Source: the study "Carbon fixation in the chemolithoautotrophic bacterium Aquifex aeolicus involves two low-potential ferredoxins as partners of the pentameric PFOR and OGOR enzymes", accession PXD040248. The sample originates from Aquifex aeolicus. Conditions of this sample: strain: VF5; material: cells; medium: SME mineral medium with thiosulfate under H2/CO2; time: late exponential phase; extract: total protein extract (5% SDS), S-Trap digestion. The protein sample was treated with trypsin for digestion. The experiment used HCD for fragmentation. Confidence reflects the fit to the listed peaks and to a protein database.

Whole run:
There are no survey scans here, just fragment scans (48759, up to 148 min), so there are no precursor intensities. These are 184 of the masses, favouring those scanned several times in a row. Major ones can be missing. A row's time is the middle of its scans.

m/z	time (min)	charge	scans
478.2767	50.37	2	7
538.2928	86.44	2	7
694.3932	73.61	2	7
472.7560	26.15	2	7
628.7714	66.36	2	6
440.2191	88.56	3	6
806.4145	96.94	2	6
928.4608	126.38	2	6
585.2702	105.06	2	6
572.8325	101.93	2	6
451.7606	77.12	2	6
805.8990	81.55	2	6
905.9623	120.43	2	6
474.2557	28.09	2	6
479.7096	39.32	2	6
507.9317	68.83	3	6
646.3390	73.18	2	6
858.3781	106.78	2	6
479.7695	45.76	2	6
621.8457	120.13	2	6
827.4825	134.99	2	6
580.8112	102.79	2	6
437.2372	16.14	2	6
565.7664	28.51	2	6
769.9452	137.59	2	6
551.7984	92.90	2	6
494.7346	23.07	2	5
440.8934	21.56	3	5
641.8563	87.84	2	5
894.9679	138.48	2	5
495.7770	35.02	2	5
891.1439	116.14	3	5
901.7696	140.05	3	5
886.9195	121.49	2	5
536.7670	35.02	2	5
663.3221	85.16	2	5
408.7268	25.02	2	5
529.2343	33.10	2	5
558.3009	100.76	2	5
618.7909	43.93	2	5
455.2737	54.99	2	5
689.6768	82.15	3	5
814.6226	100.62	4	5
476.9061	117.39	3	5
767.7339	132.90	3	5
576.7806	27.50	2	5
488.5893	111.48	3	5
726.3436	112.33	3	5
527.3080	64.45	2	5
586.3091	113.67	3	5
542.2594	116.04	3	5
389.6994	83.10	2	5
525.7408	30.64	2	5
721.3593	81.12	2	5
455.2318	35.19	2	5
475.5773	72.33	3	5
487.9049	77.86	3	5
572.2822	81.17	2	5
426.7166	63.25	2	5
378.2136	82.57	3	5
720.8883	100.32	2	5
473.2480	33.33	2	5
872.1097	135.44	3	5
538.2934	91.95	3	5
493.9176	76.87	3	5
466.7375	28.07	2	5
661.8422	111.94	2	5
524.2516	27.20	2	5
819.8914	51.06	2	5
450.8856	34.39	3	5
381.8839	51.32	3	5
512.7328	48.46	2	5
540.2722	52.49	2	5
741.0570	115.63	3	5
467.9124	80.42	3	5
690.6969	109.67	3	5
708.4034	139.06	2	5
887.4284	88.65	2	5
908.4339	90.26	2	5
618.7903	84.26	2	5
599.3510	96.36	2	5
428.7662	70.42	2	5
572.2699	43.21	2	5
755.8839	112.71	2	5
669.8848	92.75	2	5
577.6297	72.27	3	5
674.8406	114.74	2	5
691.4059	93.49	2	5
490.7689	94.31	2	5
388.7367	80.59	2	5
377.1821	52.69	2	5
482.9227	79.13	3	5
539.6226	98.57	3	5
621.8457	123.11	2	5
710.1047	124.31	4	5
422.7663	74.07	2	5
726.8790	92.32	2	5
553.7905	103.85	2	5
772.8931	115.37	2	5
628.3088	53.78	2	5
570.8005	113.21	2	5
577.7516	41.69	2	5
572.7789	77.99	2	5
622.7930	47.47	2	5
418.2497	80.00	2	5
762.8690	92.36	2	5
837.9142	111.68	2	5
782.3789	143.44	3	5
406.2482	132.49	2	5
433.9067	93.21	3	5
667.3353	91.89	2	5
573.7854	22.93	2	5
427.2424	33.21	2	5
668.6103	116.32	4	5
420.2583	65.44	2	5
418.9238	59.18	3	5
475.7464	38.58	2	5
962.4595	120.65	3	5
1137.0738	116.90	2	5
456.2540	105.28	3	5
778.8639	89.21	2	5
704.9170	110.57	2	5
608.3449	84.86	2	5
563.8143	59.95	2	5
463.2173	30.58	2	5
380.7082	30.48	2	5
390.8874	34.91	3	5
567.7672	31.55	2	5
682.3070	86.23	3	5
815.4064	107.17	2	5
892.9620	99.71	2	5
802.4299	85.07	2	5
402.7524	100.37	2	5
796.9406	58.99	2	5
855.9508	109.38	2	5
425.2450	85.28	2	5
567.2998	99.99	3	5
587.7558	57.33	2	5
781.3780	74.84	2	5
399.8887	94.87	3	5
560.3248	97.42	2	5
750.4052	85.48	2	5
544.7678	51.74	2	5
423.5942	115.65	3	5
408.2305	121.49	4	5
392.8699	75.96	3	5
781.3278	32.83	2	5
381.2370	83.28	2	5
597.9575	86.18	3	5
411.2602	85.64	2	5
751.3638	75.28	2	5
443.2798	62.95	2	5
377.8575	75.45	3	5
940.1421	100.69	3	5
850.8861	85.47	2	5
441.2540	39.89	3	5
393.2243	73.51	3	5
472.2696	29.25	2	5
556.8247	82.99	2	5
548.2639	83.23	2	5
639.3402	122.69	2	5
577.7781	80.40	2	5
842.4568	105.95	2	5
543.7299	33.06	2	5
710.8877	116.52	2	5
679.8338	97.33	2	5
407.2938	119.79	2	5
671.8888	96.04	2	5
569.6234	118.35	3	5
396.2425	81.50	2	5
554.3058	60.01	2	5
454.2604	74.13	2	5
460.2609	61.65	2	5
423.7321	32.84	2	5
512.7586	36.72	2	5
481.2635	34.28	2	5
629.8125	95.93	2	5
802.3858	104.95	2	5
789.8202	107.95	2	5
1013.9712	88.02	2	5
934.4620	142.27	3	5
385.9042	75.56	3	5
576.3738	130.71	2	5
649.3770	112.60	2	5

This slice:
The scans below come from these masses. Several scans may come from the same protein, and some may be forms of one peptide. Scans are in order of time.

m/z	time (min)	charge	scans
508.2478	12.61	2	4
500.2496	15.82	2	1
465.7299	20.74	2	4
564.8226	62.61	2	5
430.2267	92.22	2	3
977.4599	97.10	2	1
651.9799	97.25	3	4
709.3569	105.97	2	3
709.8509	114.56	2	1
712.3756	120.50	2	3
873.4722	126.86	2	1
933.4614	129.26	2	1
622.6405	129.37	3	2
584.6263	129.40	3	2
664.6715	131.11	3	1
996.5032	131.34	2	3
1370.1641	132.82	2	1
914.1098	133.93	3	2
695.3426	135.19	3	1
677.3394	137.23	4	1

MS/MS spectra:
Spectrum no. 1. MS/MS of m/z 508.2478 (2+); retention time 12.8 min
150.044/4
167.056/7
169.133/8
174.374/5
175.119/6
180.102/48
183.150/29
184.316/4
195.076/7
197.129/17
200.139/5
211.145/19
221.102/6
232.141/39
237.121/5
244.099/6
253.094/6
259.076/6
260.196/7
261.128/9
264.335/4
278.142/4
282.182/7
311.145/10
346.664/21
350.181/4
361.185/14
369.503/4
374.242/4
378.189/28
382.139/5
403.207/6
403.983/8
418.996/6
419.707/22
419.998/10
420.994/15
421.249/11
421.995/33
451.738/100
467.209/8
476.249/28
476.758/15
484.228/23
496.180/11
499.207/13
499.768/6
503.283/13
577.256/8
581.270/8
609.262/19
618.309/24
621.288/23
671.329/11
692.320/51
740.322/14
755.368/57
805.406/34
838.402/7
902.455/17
Identified fragments: 260.196 (y2 +IK), 374.242 (y3 +N), 503.283 (y4 +E), 618.309 (y5 +D), 755.368 (y6 +H), 378.189 (y6^2+), 261.128 (b2 +IM[+15.9949]), 838.402 (y7-CH4SO), 197.129 (b2-CH4SO), 476.249 (prec-CH4SO^2+)
Leading candidate: IM[+15.9949]HDENIK
Reliability: 0.90
Source protein: Aspartate-semialdehyde dehydrogenase (asd, O67716)
Probable second peptide in the scan: IPIAHHDGR, 2+, precursor 508.28. Ions: 175.119 (y1), 211.145 (b2), 232.141 (y2), 484.228 (y4), 621.288 (y5), 692.320 (y6), 805.406 (y7), 902.455 (y8)

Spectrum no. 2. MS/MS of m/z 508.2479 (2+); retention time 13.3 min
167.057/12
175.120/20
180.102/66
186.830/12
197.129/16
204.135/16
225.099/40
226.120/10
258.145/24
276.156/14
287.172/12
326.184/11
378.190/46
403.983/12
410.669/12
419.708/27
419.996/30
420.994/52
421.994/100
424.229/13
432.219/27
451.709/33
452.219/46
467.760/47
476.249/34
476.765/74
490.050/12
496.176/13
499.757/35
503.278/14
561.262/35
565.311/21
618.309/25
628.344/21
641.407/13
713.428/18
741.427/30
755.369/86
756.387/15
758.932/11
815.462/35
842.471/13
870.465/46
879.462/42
Same precursor as scan 1 and at about the same time. Shared peaks include that scan's y4, y5, y6 and y6^2+.
Identified fragments: 503.278 (y4), 618.309 (y5 +D), 755.369 (y6 +H), 378.190 (y6^2+), 451.709 (y7^2+ +M[+15.9949]), 419.708 (y7-CH4SO^2+), 197.129 (b2-CH4SO), 476.249 (prec-CH4SO^2+)
Leading candidate: IM[+15.9949]HDENIK
Reliability: 0.98
Source protein: Aspartate-semialdehyde dehydrogenase (asd, O67716)

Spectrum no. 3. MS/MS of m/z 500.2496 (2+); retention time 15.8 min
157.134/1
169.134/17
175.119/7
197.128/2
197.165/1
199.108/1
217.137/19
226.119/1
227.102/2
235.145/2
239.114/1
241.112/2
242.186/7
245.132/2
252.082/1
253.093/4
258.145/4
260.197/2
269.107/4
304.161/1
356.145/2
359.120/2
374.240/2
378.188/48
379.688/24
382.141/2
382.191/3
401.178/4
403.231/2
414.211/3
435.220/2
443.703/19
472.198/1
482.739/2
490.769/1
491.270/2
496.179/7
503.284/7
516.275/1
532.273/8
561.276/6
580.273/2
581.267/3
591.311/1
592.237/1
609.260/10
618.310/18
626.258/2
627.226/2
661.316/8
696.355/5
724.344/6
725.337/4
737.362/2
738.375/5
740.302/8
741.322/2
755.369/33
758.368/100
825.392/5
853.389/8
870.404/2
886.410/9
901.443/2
Relative to scan 1, the neutral mass is about 16.00 Da lighter. Shared peaks include scan 1's y2, y3, y4, y5, y6 and y6^2+. Moved by the same mass: that scan's b2 to 245.132.
Identified fragments: 260.197 (y2 +IK), 374.240 (y3 +N), 503.284 (y4 +E), 618.310 (y5 +D), 755.369 (y6 +H), 378.188 (y6^2+), 886.410 (y7 +M), 245.132 (b2 +IM), 382.191 (b3 +H), 626.258 (b5 +DE), 740.302 (b6 +N), 853.389 (b7 +I), 737.362 (y6-H2O), 217.137 (a2), 825.392 (a7), 359.120 (DEN internal), 496.179 (HDEN internal)
Leading candidate: IMHDENIK
Reliability: 0.99
Source protein: Aspartate-semialdehyde dehydrogenase (asd, O67716)
Probable second peptide in the scan: IKPEEVER, 2+, precursor 500.28. Ions: 175.119 (y1), 242.186 (b2), 304.161 (y2), 403.231 (y3), 532.273 (y4), 661.316 (y5), 758.368 (y6)

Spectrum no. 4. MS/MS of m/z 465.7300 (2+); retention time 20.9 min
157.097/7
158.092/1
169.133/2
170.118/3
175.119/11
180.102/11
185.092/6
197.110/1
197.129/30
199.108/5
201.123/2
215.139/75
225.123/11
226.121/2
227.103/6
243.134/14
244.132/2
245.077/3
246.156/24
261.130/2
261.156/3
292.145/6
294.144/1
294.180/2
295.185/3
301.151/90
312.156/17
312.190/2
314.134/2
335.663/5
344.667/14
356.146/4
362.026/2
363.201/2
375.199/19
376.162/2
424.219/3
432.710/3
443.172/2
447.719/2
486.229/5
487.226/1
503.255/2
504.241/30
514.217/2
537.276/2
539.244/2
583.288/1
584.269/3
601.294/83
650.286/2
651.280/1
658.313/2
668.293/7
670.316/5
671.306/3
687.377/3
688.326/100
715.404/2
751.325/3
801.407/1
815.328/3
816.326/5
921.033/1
Identified fragments: 175.119 (y1 +R), 246.156 (y2 +A), 375.199 (y3 +E), 504.241 (y4 +E), 601.294 (y5 +P), 301.151 (y5^2+), 688.326 (y6 +S), 344.667 (y6^2+), 801.407 (y7 +I), 243.134 (b2 +EI), 158.092 (y1-NH3), 486.229 (y4-H2O), 583.288 (y5-H2O), 584.269 (y5-NH3), 292.145 (y5-H2O^2+), 670.316 (y6-H2O), 671.306 (y6-NH3), 335.663 (y6-H2O^2+), 225.123 (b2-H2O), 312.156 (b3-H2O), 215.139 (a2), 157.097 (SP-CO internal), 185.092 (SP internal), 199.108 (PE-CO internal), 201.123 (IS internal), 227.103 (PE internal), 314.134 (SPE internal), 356.146 (PEE internal)
Leading candidate: EISPEEAR
Reliability: 0.99
Source protein: Aspartate-semialdehyde dehydrogenase (asd, O67716)
Probable second peptide in the scan: LM[+15.9949]EDYNK, 2+, precursor 464.71. Ions: 261.156 (y2), 424.219 (y3), 539.244 (y4), 668.293 (y5), 815.328 (y6)

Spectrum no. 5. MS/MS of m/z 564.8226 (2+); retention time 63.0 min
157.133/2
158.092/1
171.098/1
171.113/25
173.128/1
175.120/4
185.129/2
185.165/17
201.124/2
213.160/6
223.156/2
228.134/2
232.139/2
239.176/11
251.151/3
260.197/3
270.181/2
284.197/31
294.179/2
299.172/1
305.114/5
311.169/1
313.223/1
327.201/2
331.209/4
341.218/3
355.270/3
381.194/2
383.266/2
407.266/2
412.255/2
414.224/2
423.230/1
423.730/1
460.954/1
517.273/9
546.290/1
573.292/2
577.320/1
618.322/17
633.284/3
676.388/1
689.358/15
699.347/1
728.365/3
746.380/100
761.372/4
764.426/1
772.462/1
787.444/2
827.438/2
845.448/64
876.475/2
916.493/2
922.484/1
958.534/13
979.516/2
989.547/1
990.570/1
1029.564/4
Identified fragments: 175.120 (y1 +R), 232.139 (y2 +G), 331.209 (y3 +V), 517.273 (y5 +GE), 618.322 (y6 +T), 689.358 (y7 +A), 746.380 (y8 +G), 845.448 (y9 +V), 423.230 (y9^2+), 958.534 (y10 +I), 1029.564 (y11 +A), 171.113 (b2 +VA), 284.197 (b3 +I), 383.266 (b4 +V), 158.092 (y1-NH3), 728.365 (y8-H2O), 827.438 (y9-H2O), 414.224 (y9-H2O^2+), 355.270 (a4), 157.133 (AI-CO internal), 185.129 (AI internal), 185.165 (IV-CO internal), 213.160 (IV internal), 228.134 (VGA internal), 270.181 (IVG internal), 341.218 (AIVG internal)
Leading candidate: VAIVGATGEVGR
Reliability: 0.99
Source protein: Aspartate-semialdehyde dehydrogenase (asd, O67716)

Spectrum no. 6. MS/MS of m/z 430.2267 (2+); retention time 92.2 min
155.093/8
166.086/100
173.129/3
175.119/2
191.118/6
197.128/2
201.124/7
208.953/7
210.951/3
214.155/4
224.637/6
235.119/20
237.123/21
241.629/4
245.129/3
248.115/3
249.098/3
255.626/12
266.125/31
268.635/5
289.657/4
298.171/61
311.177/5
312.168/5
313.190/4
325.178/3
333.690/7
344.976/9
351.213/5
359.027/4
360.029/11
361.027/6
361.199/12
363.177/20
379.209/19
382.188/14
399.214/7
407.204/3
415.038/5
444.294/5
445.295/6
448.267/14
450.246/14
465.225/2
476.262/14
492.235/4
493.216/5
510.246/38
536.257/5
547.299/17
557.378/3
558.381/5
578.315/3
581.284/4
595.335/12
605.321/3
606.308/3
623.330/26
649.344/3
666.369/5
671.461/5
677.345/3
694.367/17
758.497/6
Identified fragments: 166.086 (y1 +F), 237.123 (y2 +A), 245.129 (b2 +FP), 382.188 (b3 +H), 510.246 (b4 +Q), 255.626 (b4^2+), 623.330 (b5 +I), 312.168 (b5^2+), 694.367 (b6 +A), 492.235 (b4-H2O), 493.216 (b4-NH3), 605.321 (b5-H2O), 606.308 (b5-NH3), 677.345 (b6-NH3), 595.335 (a5), 666.369 (a6), 313.190 (QIA internal), 363.177 (PHQ internal), 379.209 (HQI internal), 450.246 (HQIA internal), 476.262 (PHQI internal), 547.299 (PHQIA internal)
Leading candidate: FPHQIAF
Reliability: 0.90
Source protein: Aspartate-semialdehyde dehydrogenase (asd, O67716)

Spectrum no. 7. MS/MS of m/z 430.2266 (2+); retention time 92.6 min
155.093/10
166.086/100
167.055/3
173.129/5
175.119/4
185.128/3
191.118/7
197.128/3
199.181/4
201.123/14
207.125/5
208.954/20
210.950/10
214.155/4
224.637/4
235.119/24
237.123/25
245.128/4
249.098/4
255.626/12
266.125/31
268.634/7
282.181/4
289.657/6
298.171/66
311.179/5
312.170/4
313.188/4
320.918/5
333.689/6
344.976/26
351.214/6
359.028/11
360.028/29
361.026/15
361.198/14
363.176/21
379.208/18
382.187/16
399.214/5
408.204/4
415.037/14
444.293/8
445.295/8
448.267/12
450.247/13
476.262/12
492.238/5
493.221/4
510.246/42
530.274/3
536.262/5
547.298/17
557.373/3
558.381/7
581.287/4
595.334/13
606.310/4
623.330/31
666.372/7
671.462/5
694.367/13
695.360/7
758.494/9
The same precursor as scan 6 and at about the same time. Recurring here: that scan's b3, b4, b4^2+, b5, b5^2+, b6, y1 and y2.
Identified fragments: 166.086 (y1 +F), 237.123 (y2 +A), 245.128 (b2 +FP), 382.187 (b3 +H), 510.246 (b4 +Q), 255.626 (b4^2+), 623.330 (b5 +I), 312.170 (b5^2+), 694.367 (b6 +A), 492.238 (b4-H2O), 493.221 (b4-NH3), 606.310 (b5-NH3), 595.334 (a5), 666.372 (a6), 313.188 (QIA internal), 363.176 (PHQ internal), 379.208 (HQI internal), 450.247 (HQIA internal), 476.262 (PHQI internal), 547.298 (PHQIA internal)
Leading candidate: FPHQIAF
Reliability: 0.90
Source protein: Aspartate-semialdehyde dehydrogenase (asd, O67716)

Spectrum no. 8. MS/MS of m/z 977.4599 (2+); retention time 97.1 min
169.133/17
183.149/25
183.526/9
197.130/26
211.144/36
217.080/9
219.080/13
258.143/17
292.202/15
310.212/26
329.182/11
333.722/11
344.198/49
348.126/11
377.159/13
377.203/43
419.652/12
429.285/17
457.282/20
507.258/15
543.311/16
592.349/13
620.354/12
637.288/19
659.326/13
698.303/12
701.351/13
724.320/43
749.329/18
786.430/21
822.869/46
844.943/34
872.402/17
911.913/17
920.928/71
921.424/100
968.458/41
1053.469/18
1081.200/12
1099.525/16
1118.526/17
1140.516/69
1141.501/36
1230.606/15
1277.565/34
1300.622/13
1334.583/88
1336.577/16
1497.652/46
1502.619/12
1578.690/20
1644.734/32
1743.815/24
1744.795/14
Identified fragments: 377.203 (y3 +TEK), 637.288 (y5 +ME), 724.320 (y6 +S), 1053.469 (y9 +ESI), 1140.516 (y10 +S), 1277.565 (y11 +H), 1334.583 (y12 +G), 1497.652 (y13 +Y), 749.329 (y13^2+), 1644.734 (y14 +F), 822.869 (y14^2+), 1743.815 (y15 +V), 872.402 (y15^2+), 920.928 (y16^2+ +P), 211.144 (b2 +IP), 310.212 (b3 +V), 457.282 (b4 +F), 620.354 (b5 +Y), 1230.606 (b11), 659.326 (b12^2+ +S), 258.143 (y2-H2O), 911.913 (y16-H2O^2+), 292.202 (b3-H2O), 1099.525 (b10-H2O), 183.149 (a2), 429.285 (a4), 592.349 (a5), 968.458 (prec-H2O^2+), 169.133 (PV-CO internal), 197.130 (PV internal), 219.080 (SM internal), 344.198 (PVF internal), 348.126 (SME internal), 507.258 (PVFY internal), 921.424 (y16^2+ isotope)
Leading candidate: IPVFYGHSESISMETEK
Reliability: 0.90
Source protein: Aspartate-semialdehyde dehydrogenase (asd, O67716)

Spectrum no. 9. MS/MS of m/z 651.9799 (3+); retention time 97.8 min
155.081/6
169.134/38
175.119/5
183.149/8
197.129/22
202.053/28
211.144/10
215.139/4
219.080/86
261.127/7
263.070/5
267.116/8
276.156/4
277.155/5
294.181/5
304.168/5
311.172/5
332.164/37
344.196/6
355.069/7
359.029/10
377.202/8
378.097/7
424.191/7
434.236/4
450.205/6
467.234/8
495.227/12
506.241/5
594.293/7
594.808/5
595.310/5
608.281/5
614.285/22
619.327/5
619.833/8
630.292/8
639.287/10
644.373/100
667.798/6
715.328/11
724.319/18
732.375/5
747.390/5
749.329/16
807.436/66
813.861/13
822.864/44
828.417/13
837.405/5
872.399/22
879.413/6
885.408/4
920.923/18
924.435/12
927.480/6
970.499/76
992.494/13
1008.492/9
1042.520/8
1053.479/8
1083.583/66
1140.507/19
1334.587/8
Same neutral mass as scan 8, at another charge. The peaks in common include scan 8's y6, y9, y10, y12, y13^2+, y14^2+, y15^2+ and y16^2+.
Identified fragments: 276.156 (y2 +EK), 377.202 (y3 +T), 506.241 (y4 +E), 724.319 (y6 +SM), 837.405 (y7 +I), 924.435 (y8 +S), 1053.479 (y9 +E), 1140.507 (y10 +S), 639.287 (y11^2+ +H), 1334.587 (y12 +G), 667.798 (y12^2+), 749.329 (y13^2+ +Y), 822.864 (y14^2+ +F), 872.399 (y15^2+ +V), 920.923 (y16^2+ +P), 614.285 (y16^3+), 211.144 (b2 +IP), 813.861 (y14-H2O^2+), 183.149 (a2), 344.196 (PVF internal)
Leading candidate: IPVFYGHSESISMETEK
Reliability: 0.99
Source protein: Aspartate-semialdehyde dehydrogenase (asd, O67716)
Probable second peptide in the scan: AM[+15.9949]IYYPLTTGR, 2+, precursor 651.33. Ions: 175.119 (y1), 219.080 (b2), 332.164 (b3), 434.236 (y4), 495.227 (b4), 644.373 (y6), 807.436 (y7), 970.499 (y8), 1083.583 (y9)

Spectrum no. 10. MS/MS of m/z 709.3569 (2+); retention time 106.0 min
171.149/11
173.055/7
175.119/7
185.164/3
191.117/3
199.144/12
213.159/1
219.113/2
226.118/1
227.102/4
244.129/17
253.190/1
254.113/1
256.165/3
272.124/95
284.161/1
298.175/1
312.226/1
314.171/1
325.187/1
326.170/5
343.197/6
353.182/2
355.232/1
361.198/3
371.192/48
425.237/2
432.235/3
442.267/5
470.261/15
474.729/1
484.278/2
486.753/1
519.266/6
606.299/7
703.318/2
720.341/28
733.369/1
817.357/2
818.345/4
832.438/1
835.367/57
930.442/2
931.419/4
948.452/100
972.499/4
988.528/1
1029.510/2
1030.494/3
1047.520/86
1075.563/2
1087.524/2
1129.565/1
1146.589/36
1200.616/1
Identified fragments: 175.119 (y1 +R), 361.198 (y2 +W), 432.235 (y3 +A), 519.266 (y4 +S), 606.299 (y5 +S), 720.341 (y6 +N), 835.367 (y7 +D), 948.452 (y8 +I), 474.729 (y8^2+), 1047.520 (y9 +V), 1146.589 (y10 +V), 173.055 (b2 +DG), 272.124 (b3 +V), 371.192 (b4 +V), 470.261 (b5 +V), 703.318 (y6-NH3), 817.357 (y7-H2O), 818.345 (y7-NH3), 930.442 (y8-H2O), 931.419 (y8-NH3), 1029.510 (y9-H2O), 1030.494 (y9-NH3), 1129.565 (y10-NH3), 254.113 (b3-H2O), 353.182 (b4-H2O), 244.129 (a3), 343.197 (a4), 442.267 (a5), 171.149 (VV-CO internal), 185.164 (VI-CO internal), 199.144 (VV internal), 213.159 (VI internal), 256.165 (GVV internal), 312.226 (VVI internal), 355.232 (GVVV internal)
Leading candidate: DGVVVIDNSSAWR
Reliability: 0.99
Source protein: Aspartate-semialdehyde dehydrogenase (asd, O67716)

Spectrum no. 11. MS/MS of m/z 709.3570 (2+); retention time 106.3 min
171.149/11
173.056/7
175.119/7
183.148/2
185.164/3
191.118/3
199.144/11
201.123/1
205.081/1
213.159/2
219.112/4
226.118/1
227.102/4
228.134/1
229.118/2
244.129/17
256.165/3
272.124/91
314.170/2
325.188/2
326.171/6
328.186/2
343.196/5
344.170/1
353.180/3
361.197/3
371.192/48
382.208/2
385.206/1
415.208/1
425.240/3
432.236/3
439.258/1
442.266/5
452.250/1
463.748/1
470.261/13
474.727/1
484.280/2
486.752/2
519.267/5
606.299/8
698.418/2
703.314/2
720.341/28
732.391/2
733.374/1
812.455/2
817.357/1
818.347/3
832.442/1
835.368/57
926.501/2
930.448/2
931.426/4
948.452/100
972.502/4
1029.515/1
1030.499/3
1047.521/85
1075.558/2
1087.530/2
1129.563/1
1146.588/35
The same precursor as scan 10 and at about the same time. Shared peaks include that scan's y4, y5, y6, y7, y8, y8^2+, y9 and y10.
Identified fragments: 175.119 (y1 +R), 361.197 (y2 +W), 432.236 (y3 +A), 519.267 (y4 +S), 606.299 (y5 +S), 720.341 (y6 +N), 835.368 (y7 +D), 948.452 (y8 +I), 474.727 (y8^2+), 1047.521 (y9 +V), 1146.588 (y10 +V), 173.056 (b2 +DG), 272.124 (b3 +V), 371.192 (b4 +V), 470.261 (b5 +V), 344.170 (y2-NH3), 415.208 (y3-NH3), 703.314 (y6-NH3), 817.357 (y7-H2O), 818.347 (y7-NH3), 930.448 (y8-H2O), 931.426 (y8-NH3), 1029.515 (y9-H2O), 1030.499 (y9-NH3), 1129.563 (y10-NH3), 353.180 (b4-H2O), 452.250 (b5-H2O), 244.129 (a3), 343.196 (a4), 442.266 (a5), 171.149 (VV-CO internal), 185.164 (VI-CO internal), 199.144 (VV internal), 201.123 (ID-CO internal), 213.159 (VI internal), 229.118 (ID internal), 256.165 (GVV internal), 328.186 (VID internal)
Leading candidate: DGVVVIDNSSAWR
Reliability: 0.99
Source protein: Aspartate-semialdehyde dehydrogenase (asd, O67716)

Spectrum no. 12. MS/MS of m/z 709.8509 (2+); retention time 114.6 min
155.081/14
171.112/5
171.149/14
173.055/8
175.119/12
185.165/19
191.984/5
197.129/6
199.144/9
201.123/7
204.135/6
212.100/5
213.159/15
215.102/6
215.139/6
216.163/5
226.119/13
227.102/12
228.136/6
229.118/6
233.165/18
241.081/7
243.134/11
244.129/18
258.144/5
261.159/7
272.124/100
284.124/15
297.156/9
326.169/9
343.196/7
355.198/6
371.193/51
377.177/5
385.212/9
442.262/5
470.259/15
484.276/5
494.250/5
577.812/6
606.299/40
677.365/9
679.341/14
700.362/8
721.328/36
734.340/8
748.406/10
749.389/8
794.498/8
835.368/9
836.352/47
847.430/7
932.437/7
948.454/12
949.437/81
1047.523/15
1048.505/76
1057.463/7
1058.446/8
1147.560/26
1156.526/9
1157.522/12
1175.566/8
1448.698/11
Relative to scan 11, the neutral mass is about 0.99 Da heavier. The peaks in common include that scan's b2, b3, b4, b5, y1 and y5. Moved by the same mass: that scan's y6 to 721.328, y7 to 836.352, y8 to 949.437, y9 to 1048.505.
Identified fragments: 175.119 (y1 +R), 606.299 (y5), 721.328 (y6 +N[+0.9840]), 836.352 (y7 +D), 949.437 (y8 +I), 1048.505 (y9 +V), 173.055 (b2 +DG), 272.124 (b3 +V), 371.193 (b4 +V), 470.259 (b5 +V), 244.129 (a3), 343.196 (a4), 442.262 (a5), 171.149 (VV-CO internal), 185.165 (VI-CO internal), 199.144 (VV internal), 201.123 (ID-CO internal), 213.159 (VI internal), 229.118 (ID internal)
Leading candidate: DGVVVIDN[+0.9840]SSAWR
Reliability: 0.99
Source protein: Aspartate-semialdehyde dehydrogenase (asd, O67716)

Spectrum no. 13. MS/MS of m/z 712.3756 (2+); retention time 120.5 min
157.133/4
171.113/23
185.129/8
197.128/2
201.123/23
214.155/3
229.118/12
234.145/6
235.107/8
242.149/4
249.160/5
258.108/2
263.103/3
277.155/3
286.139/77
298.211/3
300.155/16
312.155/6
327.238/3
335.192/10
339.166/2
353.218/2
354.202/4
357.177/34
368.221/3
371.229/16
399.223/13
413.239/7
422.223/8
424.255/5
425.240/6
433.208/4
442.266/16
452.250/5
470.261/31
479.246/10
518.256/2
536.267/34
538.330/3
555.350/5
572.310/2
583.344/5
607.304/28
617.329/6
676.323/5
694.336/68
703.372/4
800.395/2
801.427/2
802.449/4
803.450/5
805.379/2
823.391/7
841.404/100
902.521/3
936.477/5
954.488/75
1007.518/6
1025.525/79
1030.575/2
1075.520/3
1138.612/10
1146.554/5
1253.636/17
Identified fragments: 234.145 (y2 +SK), 335.192 (y3 +T), 422.223 (y4 +S), 479.246 (y5 +G), 536.267 (y6 +G), 607.304 (y7 +A), 694.336 (y8 +S), 841.404 (y9 +F), 954.488 (y10 +L), 1025.525 (y11 +A), 1138.612 (y12 +I), 1253.636 (y13 +D), 171.113 (b2 +GI), 286.139 (b3 +D), 399.223 (b4 +I), 470.261 (b5 +A), 583.344 (b6 +L), 518.256 (y6-H2O), 676.323 (y8-H2O), 823.391 (y9-H2O), 936.477 (y10-H2O), 1007.518 (y11-H2O), 452.250 (b5-H2O), 371.229 (a4), 442.266 (a5), 555.350 (a6), 703.372 (prec-H2O^2+), 157.133 (IA-CO internal), 185.129 (IA internal), 201.123 (ID-CO internal), 229.118 (ID internal), 235.107 (FS internal), 298.211 (IAL internal), 300.155 (DIA internal), 413.239 (IDIA internal)
Leading candidate: GIDIALFSAGGSTSK
Reliability: 0.99
Source protein: Aspartate-semialdehyde dehydrogenase (asd, O67716)

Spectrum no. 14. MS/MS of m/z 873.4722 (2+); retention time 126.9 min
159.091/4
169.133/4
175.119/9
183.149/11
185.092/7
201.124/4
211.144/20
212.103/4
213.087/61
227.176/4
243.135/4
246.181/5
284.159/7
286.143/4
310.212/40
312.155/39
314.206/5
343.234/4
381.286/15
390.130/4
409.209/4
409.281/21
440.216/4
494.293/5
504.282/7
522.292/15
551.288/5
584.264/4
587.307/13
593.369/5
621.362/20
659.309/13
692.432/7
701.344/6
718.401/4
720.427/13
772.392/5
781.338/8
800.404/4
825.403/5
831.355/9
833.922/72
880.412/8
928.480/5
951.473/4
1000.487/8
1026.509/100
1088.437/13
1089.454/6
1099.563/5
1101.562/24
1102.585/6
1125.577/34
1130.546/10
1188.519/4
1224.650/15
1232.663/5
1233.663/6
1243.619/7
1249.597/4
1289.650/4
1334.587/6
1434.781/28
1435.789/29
Identified fragments: 246.181 (y2 +VK), 587.307 (y5 +PED), 701.344 (y6 +N), 1026.509 (y9 +PEV), 1125.577 (y10 +V), 1224.650 (y11 +V), 1434.781 (y13 +PL), 213.087 (b2 +PD), 312.155 (b3 +V), 409.209 (b4 +P), 522.292 (b5 +L), 621.362 (b6 +V), 720.427 (b7 +V), 504.282 (b5-H2O), 185.092 (a2), 284.159 (a3), 494.293 (a5), 593.369 (a6), 692.432 (a7), 183.149 (PL-CO internal), 211.144 (PL internal), 212.103 (NP internal), 310.212 (VPL internal), 409.281 (VPLV internal), 440.216 (PEVN internal), 1435.789 (y13 isotope)
Leading candidate: PDVPLVVPEVNPEDVK
Reliability: 0.99
Source protein: Aspartate-semialdehyde dehydrogenase (asd, O67716)

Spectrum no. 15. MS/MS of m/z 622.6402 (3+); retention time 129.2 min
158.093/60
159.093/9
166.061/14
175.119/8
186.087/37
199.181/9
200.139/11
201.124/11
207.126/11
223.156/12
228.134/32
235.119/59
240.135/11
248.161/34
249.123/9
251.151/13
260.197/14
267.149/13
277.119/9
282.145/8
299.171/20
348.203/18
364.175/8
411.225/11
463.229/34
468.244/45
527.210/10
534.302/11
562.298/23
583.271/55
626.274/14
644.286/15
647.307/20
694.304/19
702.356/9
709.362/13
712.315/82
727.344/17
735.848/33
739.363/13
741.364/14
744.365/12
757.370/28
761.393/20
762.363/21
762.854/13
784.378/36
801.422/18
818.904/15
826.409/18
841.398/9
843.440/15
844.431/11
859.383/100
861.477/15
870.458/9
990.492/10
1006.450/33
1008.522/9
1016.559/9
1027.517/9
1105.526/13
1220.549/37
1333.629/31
Identified fragments: 248.161 (y2 +TK), 411.225 (y3 +Y), 468.244 (y4 +G), 583.271 (y5 +D), 712.315 (y6 +E), 859.383 (y7 +F), 1006.450 (y8 +F), 1105.526 (y9 +V), 1220.549 (y10 +D), 1333.629 (y11 +I), 735.848 (y12^2+ +H), 784.378 (y13^2+ +P), 186.087 (b2 +NA), 299.171 (b3 +L), 267.149 (b5^2+ +PH), 761.393 (b7 +ID), 694.304 (y6-H2O), 282.145 (b3-NH3), 744.365 (b7-NH3), 843.440 (b8-NH3), 158.093 (a2), 207.126 (PH-CO internal), 223.156 (HI-CO internal), 235.119 (PH internal), 249.123 (FE-CO internal), 251.151 (HI internal), 277.119 (FE internal), 348.203 (LPH internal), 463.229 (PHID internal), 562.298 (PHIDV internal), 709.362 (PHIDVF internal)
Leading candidate: NALPHIDVFFEDGYTK
Reliability: 0.99
Source protein: Aspartate-semialdehyde dehydrogenase (asd, O67716)

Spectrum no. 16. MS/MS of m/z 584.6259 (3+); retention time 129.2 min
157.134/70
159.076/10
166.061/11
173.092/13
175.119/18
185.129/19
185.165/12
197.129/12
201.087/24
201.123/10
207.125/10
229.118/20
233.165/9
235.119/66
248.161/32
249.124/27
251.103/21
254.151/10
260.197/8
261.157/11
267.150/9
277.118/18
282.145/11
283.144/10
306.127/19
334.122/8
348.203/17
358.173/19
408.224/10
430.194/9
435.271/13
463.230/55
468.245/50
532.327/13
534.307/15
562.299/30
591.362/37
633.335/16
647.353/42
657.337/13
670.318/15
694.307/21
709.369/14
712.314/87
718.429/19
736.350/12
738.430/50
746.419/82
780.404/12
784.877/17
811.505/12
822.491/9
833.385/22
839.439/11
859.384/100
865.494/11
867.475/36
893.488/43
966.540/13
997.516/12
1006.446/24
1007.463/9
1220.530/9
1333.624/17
Against scan 15, this peptide measures about 114.04 Da lighter. The peaks in common include scan 15's y2, y4, y6, y7, y8 and y11. Shifted by that mass: scan 15's b3 to 185.129 (b2 here), b7 to 647.353 (b6 here).
Identified fragments: 248.161 (y2 +TK), 468.245 (y4 +GY), 712.314 (y6 +ED), 859.384 (y7 +F), 430.194 (y7^2+), 1006.446 (y8 +F), 1333.624 (y11 +IDV), 185.129 (b2 +AL), 532.327 (b5 +PHI), 647.353 (b6 +D), 746.419 (b7 +V), 893.488 (b8 +F), 694.307 (y6-H2O), 157.134 (a2), 718.429 (a7), 865.494 (a8), 201.123 (ID-CO internal), 207.125 (PH-CO internal), 229.118 (ID internal), 235.119 (PH internal), 249.124 (FE-CO internal), 277.118 (FE internal), 348.203 (LPH internal), 463.230 (PHID internal), 562.299 (PHIDV internal), 709.369 (PHIDVF internal)
Leading candidate: ALPHIDVFFEDGYTK
Reliability: 0.99
Source protein: Aspartate-semialdehyde dehydrogenase (asd, O67716)

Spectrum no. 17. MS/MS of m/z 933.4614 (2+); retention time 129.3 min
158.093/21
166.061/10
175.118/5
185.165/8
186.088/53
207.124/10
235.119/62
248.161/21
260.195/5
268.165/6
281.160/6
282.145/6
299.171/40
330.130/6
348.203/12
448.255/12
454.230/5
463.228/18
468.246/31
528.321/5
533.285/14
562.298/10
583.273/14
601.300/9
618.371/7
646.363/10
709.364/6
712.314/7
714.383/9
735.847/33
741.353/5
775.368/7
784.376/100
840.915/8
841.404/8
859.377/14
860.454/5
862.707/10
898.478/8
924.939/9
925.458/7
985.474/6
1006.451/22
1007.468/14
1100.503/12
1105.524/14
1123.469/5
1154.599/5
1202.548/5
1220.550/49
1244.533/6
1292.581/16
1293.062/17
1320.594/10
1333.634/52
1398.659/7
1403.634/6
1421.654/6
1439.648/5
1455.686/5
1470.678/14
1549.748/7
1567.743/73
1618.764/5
The same neutral mass as scan 15, at another charge and at about the same time. Shared peaks include that scan's y6, y7, y8, y9, y10, y11, y12^2+ and y13^2+.
Identified fragments: 248.161 (y2 +TK), 468.246 (y4 +GY), 583.273 (y5 +D), 712.314 (y6 +E), 859.377 (y7 +F), 1006.451 (y8 +F), 1105.524 (y9 +V), 1220.550 (y10 +D), 1333.634 (y11 +I), 1470.678 (y12 +H), 735.847 (y12^2+), 1567.743 (y13 +P), 784.376 (y13^2+), 840.915 (y14^2+ +L), 186.088 (b2 +NA), 299.171 (b3 +L), 533.285 (b5 +PH), 646.363 (b6 +I), 860.454 (b8 +DV), 1154.599 (b10 +FF), 1398.659 (b12 +ED), 1455.686 (b13 +G), 1618.764 (b14 +Y), 1202.548 (y10-H2O), 1549.748 (y13-H2O), 775.368 (y13-H2O^2+), 281.160 (b3-H2O), 282.145 (b3-NH3), 158.093 (a2), 618.371 (a6), 924.939 (prec-NH3^2+), 207.124 (PH-CO internal), 235.119 (PH internal), 348.203 (LPH internal), 463.228 (PHID internal), 562.298 (PHIDV internal), 709.364 (PHIDVF internal)
Leading candidate: NALPHIDVFFEDGYTK
Reliability: 0.99
Source protein: Aspartate-semialdehyde dehydrogenase (asd, O67716)

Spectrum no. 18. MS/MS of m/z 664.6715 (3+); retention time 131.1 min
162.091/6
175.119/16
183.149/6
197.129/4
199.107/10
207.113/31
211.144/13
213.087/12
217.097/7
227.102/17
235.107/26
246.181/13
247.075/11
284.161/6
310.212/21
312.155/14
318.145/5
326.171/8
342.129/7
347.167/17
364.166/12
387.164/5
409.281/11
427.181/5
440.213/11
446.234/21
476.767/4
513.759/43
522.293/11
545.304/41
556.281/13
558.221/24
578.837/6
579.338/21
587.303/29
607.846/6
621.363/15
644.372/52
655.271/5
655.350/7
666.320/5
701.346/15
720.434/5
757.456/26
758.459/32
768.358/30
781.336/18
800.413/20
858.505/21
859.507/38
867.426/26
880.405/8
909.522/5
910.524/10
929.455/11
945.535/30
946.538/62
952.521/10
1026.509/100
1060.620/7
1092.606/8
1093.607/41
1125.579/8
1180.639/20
Against scan 14, this peptide measures about 246.06 Da heavier. Shared peaks include scan 14's y2, y5, y6, y9 and y10. Moved by the same mass: that scan's b3 to 558.221 (b5 here), b4 to 655.271 (b6 here), b5 to 768.358 (b7 here), b6 to 867.426 (b8 here).
Identified fragments: 246.181 (y2 +VK), 587.303 (y5 +PED), 701.346 (y6 +N), 800.413 (y7 +V), 929.455 (y8 +E), 1026.509 (y9 +P), 513.759 (y9^2+), 1125.579 (y10 +V), 247.075 (b2 +MD), 558.221 (b5 +PDV), 655.271 (b6 +P), 768.358 (b7 +L), 867.426 (b8 +V), 310.212 (VPL internal), 312.155 (PDV internal), 326.171 (VPE internal), 342.129 (PED internal), 409.281 (VPLV internal), 427.181 (DPDV internal), 440.213 (PEVN internal), 522.293 (PDVPL internal), 621.363 (PDVPLV internal)
Leading candidate: MDPDVPLVVPEVNPEDVK
Reliability: 0.99
Source protein: Aspartate-semialdehyde dehydrogenase (asd, O67716)
Probable second peptide in the scan: FSFSTLVVVGDR, 2+, precursor 663.86. Ions: 175.119 (y1), 235.107 (b2), 347.167 (y3), 446.234 (y4), 545.304 (y5), 644.372 (y6), 757.456 (y7), 858.505 (y8), 945.535 (y9), 1092.606 (y10)

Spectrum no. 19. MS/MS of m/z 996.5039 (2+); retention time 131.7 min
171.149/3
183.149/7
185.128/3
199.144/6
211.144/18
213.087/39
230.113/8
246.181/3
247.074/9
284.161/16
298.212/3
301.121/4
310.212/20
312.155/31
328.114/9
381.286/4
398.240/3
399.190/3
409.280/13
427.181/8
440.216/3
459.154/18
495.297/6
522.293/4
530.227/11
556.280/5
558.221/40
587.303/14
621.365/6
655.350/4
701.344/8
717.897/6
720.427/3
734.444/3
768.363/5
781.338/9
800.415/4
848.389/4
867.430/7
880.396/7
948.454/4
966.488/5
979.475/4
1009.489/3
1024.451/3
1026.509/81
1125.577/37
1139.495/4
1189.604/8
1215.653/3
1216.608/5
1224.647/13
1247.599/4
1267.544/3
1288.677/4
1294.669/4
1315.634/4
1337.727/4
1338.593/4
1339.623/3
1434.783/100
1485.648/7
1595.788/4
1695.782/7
Same neutral mass as scan 18, in a different charge state. The peaks in common include that scan's b7, b8, y2, y5, y6, y7, y9 and y10.
Identified fragments: 246.181 (y2 +VK), 587.303 (y5 +PED), 701.344 (y6 +N), 800.415 (y7 +V), 1026.509 (y9 +PE), 1125.577 (y10 +V), 1224.647 (y11 +V), 1337.727 (y12 +L), 1434.783 (y13 +P), 717.897 (y13^2+), 247.074 (b2 +MD), 459.154 (b4 +PD), 558.221 (b5 +V), 768.363 (b7 +PL), 867.430 (b8 +V), 966.488 (b9 +V), 1009.489 (y9-NH3), 530.227 (a5), 171.149 (VV-CO internal), 183.149 (PL-CO internal), 199.144 (VV internal), 211.144 (PL internal), 213.087 (DP internal), 310.212 (VPL internal), 312.155 (PDV internal), 328.114 (DPD internal), 409.280 (VPLV internal), 427.181 (DPDV internal), 440.216 (PEVN internal), 522.293 (PDVPL internal), 621.365 (PDVPLV internal)
Leading candidate: MDPDVPLVVPEVNPEDVK
Reliability: 0.99
Source protein: Aspartate-semialdehyde dehydrogenase (asd, O67716)

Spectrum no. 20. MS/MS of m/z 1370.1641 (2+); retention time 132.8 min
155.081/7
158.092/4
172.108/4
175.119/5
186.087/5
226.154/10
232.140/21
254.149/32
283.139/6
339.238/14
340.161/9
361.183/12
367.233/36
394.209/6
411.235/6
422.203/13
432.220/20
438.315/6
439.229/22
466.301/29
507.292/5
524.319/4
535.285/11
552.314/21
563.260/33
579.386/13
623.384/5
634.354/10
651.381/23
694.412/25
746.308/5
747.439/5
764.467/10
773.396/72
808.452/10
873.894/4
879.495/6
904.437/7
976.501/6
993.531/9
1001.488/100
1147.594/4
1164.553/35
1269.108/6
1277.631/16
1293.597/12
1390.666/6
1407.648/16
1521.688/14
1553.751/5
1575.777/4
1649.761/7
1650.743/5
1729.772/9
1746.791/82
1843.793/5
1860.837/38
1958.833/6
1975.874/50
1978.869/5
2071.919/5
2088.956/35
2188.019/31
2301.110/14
Identified fragments: 175.119 (y1 +R), 232.140 (y2 +G), 361.183 (y3 +E), 432.220 (y4 +A), 563.260 (y5 +M), 773.396 (y7 +PI), 904.437 (y8 +M), 1001.488 (y9 +P), 1164.553 (y10 +Y), 1293.597 (y11 +E), 1407.648 (y12 +N), 1521.688 (y13 +N), 1746.791 (y15 +PQ), 873.894 (y15^2+), 1860.837 (y16 +N), 1975.874 (y17 +D), 2088.956 (y18 +I), 2188.019 (y19 +V), 2301.110 (y20 +I), 1277.631 (y23^2+ +PGV), 186.087 (b2 +NA), 283.139 (b3 +P), 340.161 (b4 +G), 439.229 (b5 +V), 552.314 (b6 +I), 651.381 (b7 +V), 764.467 (b8 +I), 879.495 (b9 +D), 993.531 (b10 +N), 1575.777 (b15), 1729.772 (y15-NH3), 1843.793 (y16-NH3), 1958.833 (y17-NH3), 2071.919 (y18-NH3), 1269.108 (y23-NH3^2+), 422.203 (b5-NH3), 535.285 (b6-NH3), 634.354 (b7-NH3), 747.439 (b8-NH3), 976.501 (b10-NH3), 158.092 (a2), 411.235 (a5), 524.319 (a6), 623.384 (a7), 155.081 (PG internal), 254.149 (PGV internal), 367.233 (PGVI internal), 466.301 (PGVIV internal), 579.386 (PGVIVI internal), 746.308 (PQNNEY internal)
Leading candidate: NAPGVIVIDNPQNNEYPMPIMAEGR
Reliability: 0.99
Source protein: Aspartate-semialdehyde dehydrogenase (asd, O67716)

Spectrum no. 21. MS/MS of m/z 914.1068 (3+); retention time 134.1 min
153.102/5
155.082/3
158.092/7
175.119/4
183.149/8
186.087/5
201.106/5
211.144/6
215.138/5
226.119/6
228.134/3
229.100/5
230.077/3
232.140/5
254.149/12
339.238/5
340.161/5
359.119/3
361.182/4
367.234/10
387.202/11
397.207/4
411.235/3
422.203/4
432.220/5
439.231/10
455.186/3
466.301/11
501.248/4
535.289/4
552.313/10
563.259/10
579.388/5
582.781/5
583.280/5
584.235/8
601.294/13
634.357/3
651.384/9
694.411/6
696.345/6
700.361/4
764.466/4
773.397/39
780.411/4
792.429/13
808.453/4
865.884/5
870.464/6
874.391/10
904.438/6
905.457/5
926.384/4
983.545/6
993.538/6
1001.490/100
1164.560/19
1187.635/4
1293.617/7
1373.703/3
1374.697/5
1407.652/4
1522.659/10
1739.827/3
Against scan 20, the neutral mass is about 0.98 Da heavier. Shared peaks include scan 20's y3, y4, y5, y7, y8, y9, y10 and y12. Shifted by that mass, divided by the ion's charge: that scan's y13 to 1522.659, y15^2+ to 874.391.
Identified fragments: 175.119 (y1 +R), 232.140 (y2 +G), 361.182 (y3 +E), 432.220 (y4 +A), 563.259 (y5 +M), 773.397 (y7 +PI), 387.202 (y7^2+), 904.438 (y8 +M), 1001.490 (y9 +P), 501.248 (y9^2+), 1164.560 (y10 +Y), 582.781 (y10^2+), 1407.652 (y12 +NE), 1522.659 (y13 +N[+0.9840]), 874.391 (y15^2+ +PQ), 186.087 (b2 +NA), 340.161 (b4 +PG), 439.231 (b5 +V), 552.313 (b6 +I), 651.384 (b7 +V), 764.466 (b8 +I), 993.538 (b10 +DN), 1739.827 (b16), 865.884 (y15-NH3^2+), 422.203 (b5-NH3), 535.289 (b6-NH3), 634.357 (b7-NH3), 158.092 (a2), 411.235 (a5), 155.082 (PG internal), 183.149 (PI-CO internal), 201.106 (PM-CO internal), 211.144 (PI internal), 226.119 (PQ internal), 229.100 (PM internal), 230.077 (DN internal), 254.149 (PGV internal), 359.119 (N[+0.9840]NE internal), 367.234 (PGVI internal), 455.186 (DNPQ internal), 466.301 (PGVIV internal), 579.388 (PGVIVI internal), 584.235 (PQN[+0.9840]NE internal), 583.280 (y10^2+ isotope)
Leading candidate: NAPGVIVIDNPQN[+0.9840]NEYPMPIMAEGR
Reliability: 0.65
Competing matches: NAPGVIVIDNPQNN[+0.9840]EYPMPIMAEGR (0.30)
Source protein: Aspartate-semialdehyde dehydrogenase (asd, O67716)

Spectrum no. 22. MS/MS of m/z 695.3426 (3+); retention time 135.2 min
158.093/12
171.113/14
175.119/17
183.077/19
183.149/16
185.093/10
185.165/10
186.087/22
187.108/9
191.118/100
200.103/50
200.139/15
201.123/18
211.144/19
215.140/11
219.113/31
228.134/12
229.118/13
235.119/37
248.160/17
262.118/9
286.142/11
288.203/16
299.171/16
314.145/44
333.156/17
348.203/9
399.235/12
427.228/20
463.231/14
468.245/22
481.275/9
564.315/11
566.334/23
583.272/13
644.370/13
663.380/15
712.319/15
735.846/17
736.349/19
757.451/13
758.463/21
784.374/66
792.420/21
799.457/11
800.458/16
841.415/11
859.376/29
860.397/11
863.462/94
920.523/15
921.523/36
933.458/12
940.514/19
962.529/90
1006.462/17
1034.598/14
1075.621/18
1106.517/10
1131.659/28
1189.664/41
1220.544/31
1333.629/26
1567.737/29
Relative to scan 17, this peptide measures about 218.10 Da heavier. Shared peaks include scan 17's y6, y7, y8, y10, y11, y12^2+, y13 and y13^2+.
Identified fragments: 248.160 (y2 +TK), 468.245 (y4 +GY), 583.272 (y5 +D), 712.319 (y6 +E), 859.376 (y7 +F), 1006.462 (y8 +F), 1220.544 (y10 +DV), 1333.629 (y11 +I), 735.846 (y12^2+ +H), 1567.737 (y13 +P), 784.374 (y13^2+), 933.458 (y16^2+ +NAL), 219.113 (b2 +AF), 333.156 (b3 +N), 191.118 (a2), 299.171 (NAL internal), 348.203 (LPH internal), 463.231 (PHID internal), 736.349 (y12^2+ isotope)
Leading candidate: AFNALPHIDVFFEDGYTK
Reliability: 0.99
Source protein: Aspartate-semialdehyde dehydrogenase (asd, O67716)

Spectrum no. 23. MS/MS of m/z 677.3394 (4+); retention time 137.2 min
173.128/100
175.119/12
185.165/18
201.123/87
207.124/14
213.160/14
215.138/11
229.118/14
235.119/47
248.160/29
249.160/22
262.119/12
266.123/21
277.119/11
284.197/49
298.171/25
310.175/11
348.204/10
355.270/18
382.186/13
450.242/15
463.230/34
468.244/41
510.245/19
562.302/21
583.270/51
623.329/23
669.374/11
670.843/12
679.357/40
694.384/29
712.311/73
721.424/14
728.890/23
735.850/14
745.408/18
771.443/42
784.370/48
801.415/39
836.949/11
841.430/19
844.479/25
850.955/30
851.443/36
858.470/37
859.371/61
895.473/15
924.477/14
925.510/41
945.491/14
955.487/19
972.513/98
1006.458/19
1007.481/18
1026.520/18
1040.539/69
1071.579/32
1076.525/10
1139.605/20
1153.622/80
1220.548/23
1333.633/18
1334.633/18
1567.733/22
Against scan 22, this peptide measures about 622.32 Da heavier. The peaks in common include that scan's y6, y7, y8, y10, y11, y12^2+, y13 and y13^2+. Moved by the same mass: scan 22's b2 to 841.430 (b7 here), b3 to 955.487 (b8 here).
Identified fragments: 248.160 (y2 +TK), 468.244 (y4 +GY), 583.270 (y5 +D), 712.311 (y6 +E), 859.371 (y7 +F), 1006.458 (y8 +F), 1220.548 (y10 +DV), 1333.633 (y11 +I), 735.850 (y12^2+ +H), 1567.733 (y13 +P), 784.370 (y13^2+), 382.186 (b3 +FPH), 510.245 (b4 +Q), 623.329 (b5 +I), 841.430 (b7 +AF), 955.487 (b8 +N), 1026.520 (b9 +A), 1139.605 (b10 +L), 801.415 (b14^2+), 850.955 (b15^2+ +V), 924.477 (b16^2+ +F), 450.242 (y4-H2O), 348.204 (LPH internal), 463.230 (PHID internal), 1334.633 (y11 isotope)
Leading candidate: FPHQIAFNALPHIDVFFEDGYTK
Reliability: 0.99
Source protein: Aspartate-semialdehyde dehydrogenase (asd, O67716)

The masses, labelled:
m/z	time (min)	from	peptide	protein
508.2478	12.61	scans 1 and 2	IM[+15.9949]HDENIK	asd
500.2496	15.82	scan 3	IMHDENIK	asd
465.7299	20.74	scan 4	EISPEEAR	asd
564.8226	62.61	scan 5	VAIVGATGEVGR	asd
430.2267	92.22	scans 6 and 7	FPHQIAF	asd
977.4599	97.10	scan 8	IPVFYGHSESISMETEK	asd
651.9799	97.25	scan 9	IPVFYGHSESISMETEK	asd
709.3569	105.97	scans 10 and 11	DGVVVIDNSSAWR	asd
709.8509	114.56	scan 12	DGVVVIDN[+0.9840]SSAWR	asd
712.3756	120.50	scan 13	GIDIALFSAGGSTSK	asd
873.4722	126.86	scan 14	PDVPLVVPEVNPEDVK	asd
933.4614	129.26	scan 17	NALPHIDVFFEDGYTK	asd
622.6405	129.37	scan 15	NALPHIDVFFEDGYTK	asd
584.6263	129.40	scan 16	ALPHIDVFFEDGYTK	asd
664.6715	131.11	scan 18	MDPDVPLVVPEVNPEDVK	asd
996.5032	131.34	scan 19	MDPDVPLVVPEVNPEDVK	asd
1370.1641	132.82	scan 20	NAPGVIVIDNPQNNEYPMPIMAEGR	asd
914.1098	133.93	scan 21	NAPGVIVIDNPQN[+0.9840]NEYPMPIMAEGR (site uncertain)	asd
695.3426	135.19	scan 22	AFNALPHIDVFFEDGYTK	asd
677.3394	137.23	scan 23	FPHQIAFNALPHIDVFFEDGYTK	asd

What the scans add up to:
- Scans 1, 2, 3, 4, 5, 6, 7, 8, 9, 10, 11, 12, 13, 14, 15, 16, 17, 18, 19, 20, 21, 22 and 23: 14 peptides of Aspartate-semialdehyde dehydrogenase (asd, O67716). These scans cover residues 5-16, 65-79, 88-118, 190-212, 224-231, 239-263 and 268-292 of its 340 residues.